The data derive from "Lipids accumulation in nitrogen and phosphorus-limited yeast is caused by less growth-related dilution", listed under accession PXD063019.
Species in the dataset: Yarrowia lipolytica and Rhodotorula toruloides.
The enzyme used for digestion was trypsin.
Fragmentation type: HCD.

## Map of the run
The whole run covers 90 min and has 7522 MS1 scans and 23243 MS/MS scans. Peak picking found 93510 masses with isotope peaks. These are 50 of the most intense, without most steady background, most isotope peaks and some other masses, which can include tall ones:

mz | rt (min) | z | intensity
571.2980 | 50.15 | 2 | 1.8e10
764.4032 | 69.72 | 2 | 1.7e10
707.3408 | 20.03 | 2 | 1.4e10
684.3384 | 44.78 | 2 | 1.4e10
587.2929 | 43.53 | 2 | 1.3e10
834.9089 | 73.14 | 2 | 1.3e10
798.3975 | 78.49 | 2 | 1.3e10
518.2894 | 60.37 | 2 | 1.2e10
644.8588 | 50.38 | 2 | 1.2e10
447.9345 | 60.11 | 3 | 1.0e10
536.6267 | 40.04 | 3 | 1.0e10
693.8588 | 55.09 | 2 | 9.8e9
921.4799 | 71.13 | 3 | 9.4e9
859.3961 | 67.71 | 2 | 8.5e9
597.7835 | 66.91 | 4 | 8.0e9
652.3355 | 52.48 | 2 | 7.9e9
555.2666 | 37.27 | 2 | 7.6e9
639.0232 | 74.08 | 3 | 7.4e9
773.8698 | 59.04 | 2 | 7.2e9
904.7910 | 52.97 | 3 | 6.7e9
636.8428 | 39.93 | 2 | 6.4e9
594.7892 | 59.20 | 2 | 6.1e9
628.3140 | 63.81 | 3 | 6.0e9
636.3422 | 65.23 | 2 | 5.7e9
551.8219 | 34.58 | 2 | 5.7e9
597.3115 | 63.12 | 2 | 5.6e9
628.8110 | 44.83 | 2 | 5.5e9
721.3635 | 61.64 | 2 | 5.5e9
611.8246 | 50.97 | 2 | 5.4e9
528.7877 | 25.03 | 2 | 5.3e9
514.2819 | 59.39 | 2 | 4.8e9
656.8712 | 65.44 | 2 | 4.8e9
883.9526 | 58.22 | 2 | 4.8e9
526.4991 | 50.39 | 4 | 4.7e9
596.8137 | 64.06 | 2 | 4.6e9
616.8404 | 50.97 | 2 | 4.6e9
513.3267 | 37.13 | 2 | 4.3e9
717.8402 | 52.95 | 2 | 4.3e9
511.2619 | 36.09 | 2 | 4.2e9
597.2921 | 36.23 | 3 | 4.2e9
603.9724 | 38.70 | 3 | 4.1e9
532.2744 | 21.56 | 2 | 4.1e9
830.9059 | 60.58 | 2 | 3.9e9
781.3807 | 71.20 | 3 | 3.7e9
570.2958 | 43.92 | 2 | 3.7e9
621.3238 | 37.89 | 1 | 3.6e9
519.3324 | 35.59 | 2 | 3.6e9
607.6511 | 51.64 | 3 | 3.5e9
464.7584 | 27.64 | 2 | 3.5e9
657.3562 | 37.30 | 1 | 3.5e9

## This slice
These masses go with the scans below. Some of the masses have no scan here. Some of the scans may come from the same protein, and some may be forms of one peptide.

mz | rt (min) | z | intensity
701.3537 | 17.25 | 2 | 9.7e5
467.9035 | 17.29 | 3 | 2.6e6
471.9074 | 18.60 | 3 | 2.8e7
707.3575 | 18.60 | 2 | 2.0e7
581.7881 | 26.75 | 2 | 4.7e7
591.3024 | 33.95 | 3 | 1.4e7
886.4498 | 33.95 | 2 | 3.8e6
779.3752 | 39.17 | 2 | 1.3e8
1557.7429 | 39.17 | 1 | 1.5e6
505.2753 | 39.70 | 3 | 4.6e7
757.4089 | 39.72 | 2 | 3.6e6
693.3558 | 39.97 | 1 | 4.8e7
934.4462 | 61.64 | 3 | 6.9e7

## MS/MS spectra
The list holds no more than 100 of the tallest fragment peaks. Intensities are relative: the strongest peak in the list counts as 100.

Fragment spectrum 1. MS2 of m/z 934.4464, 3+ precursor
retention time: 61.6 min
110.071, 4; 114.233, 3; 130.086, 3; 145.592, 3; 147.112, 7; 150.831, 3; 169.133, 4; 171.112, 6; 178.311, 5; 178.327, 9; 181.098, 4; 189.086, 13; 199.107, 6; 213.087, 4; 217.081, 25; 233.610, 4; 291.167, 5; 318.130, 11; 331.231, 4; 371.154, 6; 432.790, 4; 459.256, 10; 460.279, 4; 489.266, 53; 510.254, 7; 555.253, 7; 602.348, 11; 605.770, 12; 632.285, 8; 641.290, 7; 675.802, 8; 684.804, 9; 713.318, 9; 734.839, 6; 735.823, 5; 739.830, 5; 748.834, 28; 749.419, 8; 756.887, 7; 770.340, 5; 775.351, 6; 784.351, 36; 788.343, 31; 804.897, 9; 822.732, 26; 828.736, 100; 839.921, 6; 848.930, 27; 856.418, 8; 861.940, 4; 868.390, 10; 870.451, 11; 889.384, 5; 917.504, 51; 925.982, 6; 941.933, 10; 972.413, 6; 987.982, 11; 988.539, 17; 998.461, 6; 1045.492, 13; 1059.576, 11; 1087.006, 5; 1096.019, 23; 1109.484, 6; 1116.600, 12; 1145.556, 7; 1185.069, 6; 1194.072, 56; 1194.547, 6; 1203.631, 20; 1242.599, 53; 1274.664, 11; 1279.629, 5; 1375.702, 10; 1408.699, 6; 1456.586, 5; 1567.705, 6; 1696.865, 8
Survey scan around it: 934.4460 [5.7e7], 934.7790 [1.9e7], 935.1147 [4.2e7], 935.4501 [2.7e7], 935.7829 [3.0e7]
Fragment matches: 147.112 (y_1 +K); 291.167 (y_3 +SG); 489.266 (y_5 +PT); 602.348 (y_6 +L); 749.419 (y_7 +F); 917.504 (y_9 +PA); 459.256 (y_9(2+)); 988.539 (y_10 +A); 1059.576 (y_11 +A); 1116.600 (y_12 +G); 1203.631 (y_13 +S); 1274.664 (y_14 +A); 1375.702 (y_15 +T); 756.887 (y_16(2+) +H); 1696.865 (y_18 +PS); 848.930 (y_18(2+)); 987.982 (y_20(2+) +YD); 1045.492 (y_21(2+) +D); 1096.019 (y_22(2+) +T); 1145.556 (y_23(2+) +V); 1194.072 (y_24(2+) +P); 1242.599 (y_25(2+) +P); 828.736 (y_25(3+)); 217.081 (b_2 +SE); 318.130 (b_3 +T); 130.086 (y_1-17); 839.921 (y_18-18(2+)); 1087.006 (y_22-18(2+)); 1185.069 (y_24-18(2+)); 972.413 (b_9-18); 189.086 (a_2); 171.112 (int TP-28); 181.098 (int TP-18); 199.107 (int TP); 213.087 (int DP); 510.254 (int PPVTD); 110.071 (immonium H)
ID: SETPPVTDYDPSHTASGAAPAFLPTSGK
ID confidence: 99%

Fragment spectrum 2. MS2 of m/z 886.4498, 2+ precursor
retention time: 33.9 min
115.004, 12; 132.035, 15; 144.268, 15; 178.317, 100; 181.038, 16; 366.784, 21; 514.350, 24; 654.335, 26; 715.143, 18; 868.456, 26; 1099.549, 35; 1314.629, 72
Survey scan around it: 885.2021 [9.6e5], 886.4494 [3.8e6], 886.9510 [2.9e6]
Fragment matches: 654.335 (y_6); 868.456 (y_8 +TL); 1099.549 (y_11 +SGS); 1314.629 (y_14 +GSA)
ID: ALSSVGSASGSTLASHSPR
ID confidence: 60%

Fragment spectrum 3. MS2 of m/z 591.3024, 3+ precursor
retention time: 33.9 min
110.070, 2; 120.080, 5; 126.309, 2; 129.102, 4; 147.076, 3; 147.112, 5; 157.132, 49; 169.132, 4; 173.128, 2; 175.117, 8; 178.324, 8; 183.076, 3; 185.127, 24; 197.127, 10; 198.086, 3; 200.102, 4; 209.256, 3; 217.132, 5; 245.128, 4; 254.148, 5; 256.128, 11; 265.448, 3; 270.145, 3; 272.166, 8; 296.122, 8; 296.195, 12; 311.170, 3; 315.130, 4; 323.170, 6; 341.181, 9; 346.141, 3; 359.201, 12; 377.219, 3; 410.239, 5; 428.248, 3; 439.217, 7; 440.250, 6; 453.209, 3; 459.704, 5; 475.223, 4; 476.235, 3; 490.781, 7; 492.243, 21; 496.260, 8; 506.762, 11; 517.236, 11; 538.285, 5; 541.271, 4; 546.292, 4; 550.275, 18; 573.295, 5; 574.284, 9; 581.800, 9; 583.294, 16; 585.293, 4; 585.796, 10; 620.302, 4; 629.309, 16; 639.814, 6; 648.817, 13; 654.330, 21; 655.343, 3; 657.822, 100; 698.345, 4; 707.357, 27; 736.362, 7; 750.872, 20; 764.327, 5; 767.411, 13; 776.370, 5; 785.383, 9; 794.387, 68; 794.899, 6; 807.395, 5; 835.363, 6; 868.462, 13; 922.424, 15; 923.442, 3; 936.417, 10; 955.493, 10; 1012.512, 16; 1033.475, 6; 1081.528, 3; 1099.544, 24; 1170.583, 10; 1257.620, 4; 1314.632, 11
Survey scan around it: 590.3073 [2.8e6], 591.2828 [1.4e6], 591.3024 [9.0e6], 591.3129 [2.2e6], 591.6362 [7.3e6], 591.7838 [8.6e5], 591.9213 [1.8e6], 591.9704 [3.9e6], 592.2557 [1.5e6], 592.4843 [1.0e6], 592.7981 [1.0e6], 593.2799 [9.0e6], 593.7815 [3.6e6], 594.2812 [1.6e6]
Fragment matches: 175.117 (y_1 +R); 359.201 (y_3 +SP); 496.260 (y_4 +H); 583.294 (y_5 +S); 654.330 (y_6 +A); 767.411 (y_7 +L); 868.462 (y_8 +T); 955.493 (y_9 +S); 1012.512 (y_10 +G); 506.762 (y_10(2+)); 1099.544 (y_11 +S); 550.275 (y_11(2+)); 1170.583 (y_12 +A); 585.796 (y_12(2+)); 1257.620 (y_13 +S); 629.309 (y_13(2+)); 1314.632 (y_14 +G); 657.822 (y_14(2+)); 794.387 (y_17(2+) +SSV); 185.127 (b_2 +AL); 707.357 (b_16(2+)); 750.872 (b_17(2+) +S); 1081.528 (y_11-18); 541.271 (y_11-18(2+)); 620.302 (y_13-18(2+)); 648.817 (y_14-18(2+)); 785.383 (y_17-18(2+)); 254.148 (b_3-18); 341.181 (b_4-18); 440.250 (b_5-18); 655.343 (b_8-18); 698.345 (b_16-18(2+)); 157.132 (a_2); 585.293 (precursor-18(3+)); 110.070 (immonium H)
ID: ALSSVGSASGSTLASHSPR
ID confidence: 99%

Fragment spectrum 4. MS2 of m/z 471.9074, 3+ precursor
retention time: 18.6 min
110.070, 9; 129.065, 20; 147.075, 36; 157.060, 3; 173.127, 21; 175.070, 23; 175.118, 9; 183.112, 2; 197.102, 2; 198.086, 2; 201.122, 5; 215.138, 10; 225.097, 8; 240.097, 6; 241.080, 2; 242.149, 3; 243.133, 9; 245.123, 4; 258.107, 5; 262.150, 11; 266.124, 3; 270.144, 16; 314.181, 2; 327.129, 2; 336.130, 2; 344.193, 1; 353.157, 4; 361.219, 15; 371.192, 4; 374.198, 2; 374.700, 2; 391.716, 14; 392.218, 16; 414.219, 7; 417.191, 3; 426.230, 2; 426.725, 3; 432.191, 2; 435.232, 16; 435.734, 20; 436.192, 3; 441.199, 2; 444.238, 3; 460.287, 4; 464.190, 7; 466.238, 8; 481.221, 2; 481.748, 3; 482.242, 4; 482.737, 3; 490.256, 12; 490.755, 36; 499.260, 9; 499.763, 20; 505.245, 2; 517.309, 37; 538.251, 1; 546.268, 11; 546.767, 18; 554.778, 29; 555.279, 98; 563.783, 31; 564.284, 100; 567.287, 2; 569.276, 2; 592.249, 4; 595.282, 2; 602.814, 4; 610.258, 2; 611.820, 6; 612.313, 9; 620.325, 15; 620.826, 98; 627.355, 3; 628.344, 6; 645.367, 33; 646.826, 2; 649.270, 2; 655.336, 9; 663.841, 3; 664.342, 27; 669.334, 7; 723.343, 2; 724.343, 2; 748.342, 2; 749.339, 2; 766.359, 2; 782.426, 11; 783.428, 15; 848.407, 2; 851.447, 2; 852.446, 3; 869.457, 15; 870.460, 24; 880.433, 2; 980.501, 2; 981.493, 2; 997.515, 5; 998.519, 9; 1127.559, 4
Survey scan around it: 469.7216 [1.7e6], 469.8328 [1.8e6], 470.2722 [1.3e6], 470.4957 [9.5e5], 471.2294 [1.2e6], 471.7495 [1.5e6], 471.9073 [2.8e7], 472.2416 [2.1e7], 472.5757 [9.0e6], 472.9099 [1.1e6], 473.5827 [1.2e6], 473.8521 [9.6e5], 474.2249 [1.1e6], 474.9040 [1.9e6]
Fragment matches: 175.118 (y_1 +R); 262.150 (y_2 +S); 361.219 (y_3 +V); 460.287 (y_4 +V); 517.309 (y_5 +G); 645.367 (y_6 +Q); 782.426 (y_7 +H); 391.716 (y_7(2+)); 869.457 (y_8 +S); 435.232 (y_8(2+)); 997.515 (y_9 +Q); 499.260 (y_9(2+)); 563.783 (y_10(2+) +E); 620.325 (y_11(2+) +I); 663.841 (y_12(2+) +S); 175.070 (b_2 +SS); 245.123 (y_2-17); 344.193 (y_3-17); 627.355 (y_6-18); 628.344 (y_6-17); 314.181 (y_6-18(2+)); 851.447 (y_8-18); 426.230 (y_8-18(2+)); 490.256 (y_9-18(2+)); 554.778 (y_10-18(2+)); 157.060 (b_2-18); 270.144 (b_3-18); 147.075 (a_2); 173.127 (int SI-28); 183.112 (int SI-18); 197.102 (int SH-28); 201.122 (int SI); 215.138 (int IE-28); 225.097 (int SH); 240.097 (int EQ-18); 243.133 (int IE); 258.107 (int EQ); 266.124 (int HQ); 353.157 (int QSH); 371.192 (int IEQ); 110.070 (immonium H)
ID: SSIEQSHQGVVSR
ID confidence: 99%

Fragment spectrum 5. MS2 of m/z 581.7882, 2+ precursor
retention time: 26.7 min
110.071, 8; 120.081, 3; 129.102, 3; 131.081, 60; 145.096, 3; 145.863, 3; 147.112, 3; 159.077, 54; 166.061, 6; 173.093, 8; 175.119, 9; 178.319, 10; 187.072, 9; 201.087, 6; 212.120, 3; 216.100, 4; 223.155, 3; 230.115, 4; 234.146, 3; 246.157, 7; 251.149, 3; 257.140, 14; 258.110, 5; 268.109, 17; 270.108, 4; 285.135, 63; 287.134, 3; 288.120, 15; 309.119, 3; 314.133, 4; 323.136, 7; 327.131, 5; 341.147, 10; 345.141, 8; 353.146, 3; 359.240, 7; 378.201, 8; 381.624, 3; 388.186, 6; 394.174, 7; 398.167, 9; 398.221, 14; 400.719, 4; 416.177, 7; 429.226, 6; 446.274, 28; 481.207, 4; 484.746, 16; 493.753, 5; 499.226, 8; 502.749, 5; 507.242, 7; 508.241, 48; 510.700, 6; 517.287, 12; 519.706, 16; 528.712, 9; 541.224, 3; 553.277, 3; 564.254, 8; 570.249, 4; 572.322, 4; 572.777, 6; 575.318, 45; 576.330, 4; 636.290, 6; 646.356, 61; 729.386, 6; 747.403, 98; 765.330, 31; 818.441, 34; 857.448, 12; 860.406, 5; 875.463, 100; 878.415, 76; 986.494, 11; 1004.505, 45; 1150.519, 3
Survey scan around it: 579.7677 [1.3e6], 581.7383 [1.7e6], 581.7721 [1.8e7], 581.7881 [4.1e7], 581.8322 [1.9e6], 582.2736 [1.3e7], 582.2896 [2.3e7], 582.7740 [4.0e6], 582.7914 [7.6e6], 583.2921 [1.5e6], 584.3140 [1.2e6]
Fragment matches: 175.119 (y_1 +R); 246.157 (y_2 +A); 359.240 (y_3 +L); 446.274 (y_4 +S); 575.318 (y_5 +E); 646.356 (y_6 +A); 747.403 (y_7 +T); 818.441 (y_8 +A); 875.463 (y_9 +G); 1004.505 (y_10 +E); 502.749 (y_10(2+)); 159.077 (b_2 +SA); 288.120 (b_3 +E); 345.141 (b_4 +G); 416.177 (b_5 +A); 729.386 (y_7-18); 400.719 (y_8-18(2+)); 857.448 (y_9-18); 429.226 (y_9-18(2+)); 986.494 (y_10-18); 493.753 (y_10-18(2+)); 270.108 (b_3-18); 327.131 (b_4-18); 398.167 (b_5-18); 570.249 (b_7-18); 131.081 (a_2); 388.186 (a_5); 572.777 (precursor-18(2+)); 145.096 (int AT-28); 173.093 (int AT); 187.072 (int EG); 201.087 (int AE); 230.115 (int GAT); 258.110 (int AEG)
ID: SAEGATAESLAR
ID confidence: 99%

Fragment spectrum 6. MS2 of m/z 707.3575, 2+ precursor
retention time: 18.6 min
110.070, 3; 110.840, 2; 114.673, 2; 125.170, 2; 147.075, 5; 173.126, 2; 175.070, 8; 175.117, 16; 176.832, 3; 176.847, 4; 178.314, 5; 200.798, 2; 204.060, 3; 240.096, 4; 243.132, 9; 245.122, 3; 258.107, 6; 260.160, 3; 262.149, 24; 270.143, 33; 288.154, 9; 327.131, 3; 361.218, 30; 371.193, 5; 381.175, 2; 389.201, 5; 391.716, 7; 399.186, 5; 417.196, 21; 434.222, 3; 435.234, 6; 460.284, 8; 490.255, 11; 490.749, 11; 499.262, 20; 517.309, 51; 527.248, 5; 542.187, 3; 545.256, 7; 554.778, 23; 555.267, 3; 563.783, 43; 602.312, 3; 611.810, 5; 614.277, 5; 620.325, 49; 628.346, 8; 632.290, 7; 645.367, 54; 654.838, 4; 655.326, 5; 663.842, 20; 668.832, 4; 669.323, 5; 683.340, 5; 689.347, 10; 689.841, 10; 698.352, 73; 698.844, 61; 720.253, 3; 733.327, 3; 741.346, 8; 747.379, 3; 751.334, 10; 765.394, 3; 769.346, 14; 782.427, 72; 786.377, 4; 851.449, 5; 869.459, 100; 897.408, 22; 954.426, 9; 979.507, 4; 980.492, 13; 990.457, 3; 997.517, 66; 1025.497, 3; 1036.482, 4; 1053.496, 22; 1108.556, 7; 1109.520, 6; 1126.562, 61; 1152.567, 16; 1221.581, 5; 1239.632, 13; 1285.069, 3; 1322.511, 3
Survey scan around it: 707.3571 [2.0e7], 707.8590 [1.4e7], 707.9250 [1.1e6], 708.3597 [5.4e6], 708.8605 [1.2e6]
The same neutral mass as scan 4, in a different charge state and at about the same time. Recurring here: scan 4's y_7(2+), y_8, y_8(2+), y_9, y_9(2+), y_10(2+), y_11(2+) and y_12(2+).
Fragment matches: 175.117 (y_1 +R); 262.149 (y_2 +S); 361.218 (y_3 +V); 460.284 (y_4 +V); 517.309 (y_5 +G); 645.367 (y_6 +Q); 782.427 (y_7 +H); 391.716 (y_7(2+)); 869.459 (y_8 +S); 435.234 (y_8(2+)); 997.517 (y_9 +Q); 499.262 (y_9(2+)); 1126.562 (y_10 +E); 563.783 (y_10(2+)); 1239.632 (y_11 +I); 620.325 (y_11(2+)); 663.842 (y_12(2+) +S); 175.070 (b_2 +SS); 288.154 (b_3 +I); 417.196 (b_4 +E); 545.256 (b_5 +Q); 632.290 (b_6 +S); 769.346 (b_7 +H); 897.408 (b_8 +Q); 954.426 (b_9 +G); 1053.496 (b_10 +V); 527.248 (b_10(2+)); 1152.567 (b_11 +V); 245.122 (y_2-17); 628.346 (y_6-17); 765.394 (y_7-17); 851.449 (y_8-18); 979.507 (y_9-18); 980.492 (y_9-17); 490.255 (y_9-18(2+)); 490.749 (y_9-17(2+)); 1108.556 (y_10-18); 1109.520 (y_10-17); 554.778 (y_10-18(2+)); 555.267 (y_10-17(2+)); 611.810 (y_11-17(2+)); 654.838 (y_12-18(2+)); 655.326 (y_12-17(2+)); 270.143 (b_3-18); 399.186 (b_4-18); 614.277 (b_6-18); 751.334 (b_7-18); 1036.482 (b_10-17); 1221.581 (b_12-18); 147.075 (a_2); 260.160 (a_3); 389.201 (a_4); 741.346 (a_7); 1025.497 (a_10); 698.352 (precursor-18(2+)); 698.844 (precursor-17(2+)); 240.096 (int EQ-18); 243.132 (int IE); 258.107 (int EQ); 371.193 (int IEQ); 110.070 (immonium H)
ID: SSIEQSHQGVVSR
ID confidence: 99%

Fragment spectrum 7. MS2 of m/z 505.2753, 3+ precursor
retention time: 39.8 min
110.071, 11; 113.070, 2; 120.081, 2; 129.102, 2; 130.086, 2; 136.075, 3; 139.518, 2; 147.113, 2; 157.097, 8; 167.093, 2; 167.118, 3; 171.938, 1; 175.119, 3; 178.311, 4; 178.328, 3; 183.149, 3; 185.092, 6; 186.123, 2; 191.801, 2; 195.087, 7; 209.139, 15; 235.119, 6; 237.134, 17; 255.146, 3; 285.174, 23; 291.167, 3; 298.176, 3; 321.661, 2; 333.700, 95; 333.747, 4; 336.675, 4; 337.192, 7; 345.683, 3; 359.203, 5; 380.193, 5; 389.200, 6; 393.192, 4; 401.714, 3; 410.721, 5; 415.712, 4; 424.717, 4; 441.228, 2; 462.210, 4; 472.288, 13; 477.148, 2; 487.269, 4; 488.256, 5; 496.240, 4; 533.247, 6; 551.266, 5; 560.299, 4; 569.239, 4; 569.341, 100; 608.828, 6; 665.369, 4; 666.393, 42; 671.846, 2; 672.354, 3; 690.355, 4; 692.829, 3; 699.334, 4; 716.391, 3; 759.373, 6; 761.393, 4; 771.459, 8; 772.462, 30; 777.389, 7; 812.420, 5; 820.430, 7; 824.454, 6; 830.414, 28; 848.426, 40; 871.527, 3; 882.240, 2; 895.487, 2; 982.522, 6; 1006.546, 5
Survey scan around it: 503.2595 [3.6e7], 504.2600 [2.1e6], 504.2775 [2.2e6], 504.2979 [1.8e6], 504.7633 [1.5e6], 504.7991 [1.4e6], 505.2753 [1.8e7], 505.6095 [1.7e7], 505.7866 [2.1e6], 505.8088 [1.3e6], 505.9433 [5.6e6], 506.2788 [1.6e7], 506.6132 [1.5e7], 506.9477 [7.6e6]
Fragment matches: 175.119 (y_1 +R); 359.203 (y_3 +SP); 472.288 (y_4 +L); 569.341 (y_5 +P); 285.174 (y_5(2+)); 666.393 (y_6 +P); 333.700 (y_6(2+)); 824.454 (y_8 +SA); 982.522 (y_10 +SA); 560.299 (y_11(2+) +H); 608.828 (y_12(2+) +P); 665.369 (y_13(2+) +L); 185.092 (b_2 +SP); 298.176 (b_3 +L); 690.355 (b_7); 345.683 (b_7(2+)); 777.389 (b_8 +S); 389.200 (b_8(2+)); 848.426 (b_9 +A); 424.717 (b_9(2+)); 255.146 (y_2-17); 336.675 (b_7-18(2+)); 759.373 (b_8-18); 380.193 (b_8-18(2+)); 830.414 (b_9-18); 415.712 (b_9-18(2+)); 157.097 (a_2); 820.430 (a_9); 235.119 (int PH); 110.071 (immonium H)
ID: SPLPHSASAPPLSPR
ID confidence: 99%

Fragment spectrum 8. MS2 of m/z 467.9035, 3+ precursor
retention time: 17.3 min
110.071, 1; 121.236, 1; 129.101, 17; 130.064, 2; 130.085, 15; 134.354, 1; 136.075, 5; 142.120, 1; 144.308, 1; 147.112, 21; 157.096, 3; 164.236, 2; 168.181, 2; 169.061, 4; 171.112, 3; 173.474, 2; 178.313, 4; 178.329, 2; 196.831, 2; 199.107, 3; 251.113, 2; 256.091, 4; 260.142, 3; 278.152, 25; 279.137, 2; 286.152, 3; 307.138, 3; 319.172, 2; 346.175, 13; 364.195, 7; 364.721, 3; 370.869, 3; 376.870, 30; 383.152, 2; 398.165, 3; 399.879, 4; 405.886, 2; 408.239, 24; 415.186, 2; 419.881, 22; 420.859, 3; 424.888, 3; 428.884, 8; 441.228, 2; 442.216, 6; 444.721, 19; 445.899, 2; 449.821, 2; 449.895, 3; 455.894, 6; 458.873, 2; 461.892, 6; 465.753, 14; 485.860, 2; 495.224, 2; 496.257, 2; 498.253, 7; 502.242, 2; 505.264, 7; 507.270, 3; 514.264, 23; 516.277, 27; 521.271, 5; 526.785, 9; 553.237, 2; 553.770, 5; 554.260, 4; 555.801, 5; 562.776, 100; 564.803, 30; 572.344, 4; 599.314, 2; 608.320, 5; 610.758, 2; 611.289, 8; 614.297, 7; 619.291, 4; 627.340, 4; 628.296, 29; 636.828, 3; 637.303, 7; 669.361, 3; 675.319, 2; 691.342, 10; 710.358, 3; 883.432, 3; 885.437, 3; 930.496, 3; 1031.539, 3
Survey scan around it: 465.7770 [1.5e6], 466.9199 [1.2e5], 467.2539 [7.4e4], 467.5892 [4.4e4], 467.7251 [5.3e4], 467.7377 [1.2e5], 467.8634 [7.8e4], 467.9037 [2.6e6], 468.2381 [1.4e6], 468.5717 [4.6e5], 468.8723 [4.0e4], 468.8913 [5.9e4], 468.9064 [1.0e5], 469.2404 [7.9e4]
Fragment matches: 147.112 (y_1 +K); 572.344 (y_6); 364.721 (y_7(2+) +R); 408.239 (y_8(2+) +S); 930.496 (y_9 +D); 465.753 (y_9(2+)); 1031.539 (y_10 +T); 516.277 (y_10(2+)); 564.803 (y_11(2+) +P); 376.870 (y_11(3+)); 608.320 (y_12(2+) +S); 636.828 (y_13(2+) +G); 424.888 (y_13(3+)); 628.296 (b_13(2+)); 129.101 (y_1-18); 130.085 (y_1-17); 507.270 (y_10-18(2+)); 555.801 (y_11-18(2+)); 599.314 (y_12-18(2+)); 169.061 (b_2-18); 256.091 (b_3-18); 619.291 (b_13-18(2+)); 461.892 (precursor-18(3+))
ID: EGSPTDSRPGTAVK
ID confidence: 99%

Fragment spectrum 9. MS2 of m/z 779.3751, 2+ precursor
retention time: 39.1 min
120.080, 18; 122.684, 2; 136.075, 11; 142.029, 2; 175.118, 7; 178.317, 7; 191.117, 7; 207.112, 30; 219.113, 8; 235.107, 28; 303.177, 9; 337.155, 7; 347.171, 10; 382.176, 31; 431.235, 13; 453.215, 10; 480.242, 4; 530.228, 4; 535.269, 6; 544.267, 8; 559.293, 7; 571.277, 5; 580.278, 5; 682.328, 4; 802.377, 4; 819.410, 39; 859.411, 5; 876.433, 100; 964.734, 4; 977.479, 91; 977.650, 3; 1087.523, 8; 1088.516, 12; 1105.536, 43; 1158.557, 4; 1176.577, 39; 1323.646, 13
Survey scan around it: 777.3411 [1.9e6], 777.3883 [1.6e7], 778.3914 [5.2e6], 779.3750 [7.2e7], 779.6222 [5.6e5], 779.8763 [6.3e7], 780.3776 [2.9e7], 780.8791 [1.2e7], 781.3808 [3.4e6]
Fragment matches: 175.118 (y_1 +R); 303.177 (y_3 +GA); 431.235 (y_4 +Q); 559.293 (y_5 +Q); 819.410 (y_7 +PY); 876.433 (y_8 +G); 977.479 (y_9 +T); 1105.536 (y_10 +Q); 1176.577 (y_11 +A); 1323.646 (y_12 +F); 235.107 (b_2 +AY); 382.176 (b_3 +F); 453.215 (b_4 +A); 802.377 (y_7-17); 859.411 (y_8-17); 480.242 (y_9-18(2+)); 1087.523 (y_10-18); 1088.516 (y_10-17); 544.267 (y_10-18(2+)); 1158.557 (y_11-18); 580.278 (y_11-17(2+)); 207.112 (a_2); 191.117 (int FA-28); 219.113 (int FA); 347.171 (int FAQ); 120.080 (immonium F); 136.075 (immonium Y)
ID: AYFAQTGPYQQGAR
ID confidence: 99%

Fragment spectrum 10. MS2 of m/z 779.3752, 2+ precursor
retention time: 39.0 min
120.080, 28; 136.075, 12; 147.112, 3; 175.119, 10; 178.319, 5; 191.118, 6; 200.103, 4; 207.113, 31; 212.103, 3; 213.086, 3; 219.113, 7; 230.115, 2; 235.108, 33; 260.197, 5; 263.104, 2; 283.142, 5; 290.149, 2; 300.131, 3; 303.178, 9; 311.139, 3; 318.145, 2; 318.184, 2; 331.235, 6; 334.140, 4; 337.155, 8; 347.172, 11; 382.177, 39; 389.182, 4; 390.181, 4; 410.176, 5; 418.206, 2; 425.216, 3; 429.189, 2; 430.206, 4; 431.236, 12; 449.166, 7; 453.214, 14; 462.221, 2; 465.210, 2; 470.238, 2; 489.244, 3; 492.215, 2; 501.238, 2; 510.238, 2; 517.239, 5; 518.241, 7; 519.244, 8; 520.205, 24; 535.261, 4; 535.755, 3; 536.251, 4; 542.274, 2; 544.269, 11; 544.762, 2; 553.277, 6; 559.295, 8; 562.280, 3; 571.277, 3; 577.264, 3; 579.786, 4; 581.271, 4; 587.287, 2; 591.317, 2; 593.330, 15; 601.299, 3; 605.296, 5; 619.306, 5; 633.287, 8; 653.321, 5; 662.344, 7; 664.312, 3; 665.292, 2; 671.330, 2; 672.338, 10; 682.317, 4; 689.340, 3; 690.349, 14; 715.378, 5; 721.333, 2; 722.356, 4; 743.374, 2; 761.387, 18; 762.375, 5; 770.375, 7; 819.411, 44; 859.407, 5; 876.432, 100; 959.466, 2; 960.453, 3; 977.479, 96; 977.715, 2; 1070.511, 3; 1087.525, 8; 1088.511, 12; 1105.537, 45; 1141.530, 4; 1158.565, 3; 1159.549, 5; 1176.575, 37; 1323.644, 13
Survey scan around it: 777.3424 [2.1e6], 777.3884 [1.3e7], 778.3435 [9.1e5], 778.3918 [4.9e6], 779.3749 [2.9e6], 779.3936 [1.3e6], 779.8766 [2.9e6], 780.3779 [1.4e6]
The same precursor as scan 9 and at about the same time. Recurring here: that scan's y_4, y_5, y_7, y_8, y_9, y_10, y_11 and y_12.
Fragment matches: 175.119 (y_1 +R); 303.178 (y_3 +GA); 431.236 (y_4 +Q); 559.295 (y_5 +Q); 722.356 (y_6 +Y); 819.411 (y_7 +P); 876.432 (y_8 +G); 977.479 (y_9 +T); 489.244 (y_9(2+)); 1105.537 (y_10 +Q); 553.277 (y_10(2+)); 1176.575 (y_11 +A); 1323.644 (y_12 +F); 235.108 (b_2 +AY); 382.177 (b_3 +F); 453.214 (b_4 +A); 581.271 (b_5 +Q); 682.317 (b_6 +T); 542.274 (y_5-17); 859.407 (y_8-17); 430.206 (y_8-17(2+)); 959.466 (y_9-18); 960.453 (y_9-17); 1087.525 (y_10-18); 1088.511 (y_10-17); 544.269 (y_10-18(2+)); 544.762 (y_10-17(2+)); 1158.565 (y_11-18); 1159.549 (y_11-17); 579.786 (y_11-18(2+)); 653.321 (y_12-18(2+)); 664.312 (b_6-18); 665.292 (b_6-17); 721.333 (b_7-18); 207.113 (a_2); 425.216 (a_4); 770.375 (precursor-18(2+)); 191.118 (int FA-28); 200.103 (int AQ); 212.103 (int QT-18); 219.113 (int FA); 230.115 (int QT); 283.142 (int YF-28); 311.139 (int YF); 318.145 (int GPY); 347.172 (int FAQ); 389.182 (int PYQ); 510.238 (int YFAQ); 517.239 (int PYQQ); 120.080 (immonium F); 136.075 (immonium Y)
ID: AYFAQTGPYQQGAR
ID confidence: 99%

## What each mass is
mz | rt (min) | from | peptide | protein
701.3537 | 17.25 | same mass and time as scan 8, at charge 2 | EGSPTDSRPGTAVK | BY PROTMAP: gi|342319977|gb|EGU11922.1| putative Telomere maintenance protein [Rhodotorula glutinis ATCC 204091] (A0A0K3CJQ7)
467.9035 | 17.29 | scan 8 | EGSPTDSRPGTAVK | BY PROTMAP: gi|342319977|gb|EGU11922.1| putative Telomere maintenance protein [Rhodotorula glutinis ATCC 204091] (A0A0K3CJQ7)
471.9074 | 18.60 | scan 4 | SSIEQSHQGVVSR | Autophagy-related protein 11 (A0A0K3CFH6)
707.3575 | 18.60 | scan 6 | SSIEQSHQGVVSR | Autophagy-related protein 11 (A0A0K3CFH6)
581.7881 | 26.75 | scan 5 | SAEGATAESLAR | Translation initiation factor eIF-2B subunit alpha/beta/delta-like protein (A0A0K3CCG3)
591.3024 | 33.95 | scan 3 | ALSSVGSASGSTLASHSPR | Autophagy-related protein 11 (A0A0K3CFH6)
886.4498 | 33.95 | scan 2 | ALSSVGSASGSTLASHSPR (uncertain) | Autophagy-related protein 11 (A0A0K3CFH6), if the peptide is right
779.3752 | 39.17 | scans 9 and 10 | AYFAQTGPYQQGAR | Translation initiation factor eIF-2B subunit alpha/beta/delta-like protein (A0A0K3CCG3)
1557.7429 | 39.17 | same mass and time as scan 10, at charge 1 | AYFAQTGPYQQGAR | Translation initiation factor eIF-2B subunit alpha/beta/delta-like protein (A0A0K3CCG3)
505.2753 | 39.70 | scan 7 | SPLPHSASAPPLSPR | BY PROTMAP: gi|342319977|gb|EGU11922.1| putative Telomere maintenance protein [Rhodotorula glutinis ATCC 204091] (A0A0K3CJQ7)
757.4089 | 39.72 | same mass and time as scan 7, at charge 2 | SPLPHSASAPPLSPR | BY PROTMAP: gi|342319977|gb|EGU11922.1| putative Telomere maintenance protein [Rhodotorula glutinis ATCC 204091] (A0A0K3CJQ7)
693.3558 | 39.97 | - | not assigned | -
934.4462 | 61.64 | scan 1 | SETPPVTDYDPSHTASGAAPAFLPTSGK | Autophagy-related protein 11 (A0A0K3CFH6)

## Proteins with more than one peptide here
- Scans 1, 3, 4 and 6: 3 peptides of Autophagy-related protein 11 (FGENESH: predicted gene_3.268, A0A0K3CFH6). These scans cover residues 630-642, 1218-1245 and 1247-1265 of its 1462 residues. Scan 2 may belong here too.
- Scans 5, 9 and 10: 2 peptides of Translation initiation factor eIF-2B subunit alpha/beta/delta-like protein (FGENESH: predicted gene_3.562, A0A0K3CCG3). These scans cover residues 425-436 and 505-518 of its 706 residues.
- Scans 7 and 8: 2 peptides of BY PROTMAP: gi|342319977|gb|EGU11922.1| putative Telomere maintenance protein [Rhodotorula glutinis ATCC 204091] (FGENESH: predicted gene_9.99, A0A0K3CJQ7). These scans cover residues 592-605 and 857-871 of its 1050 residues.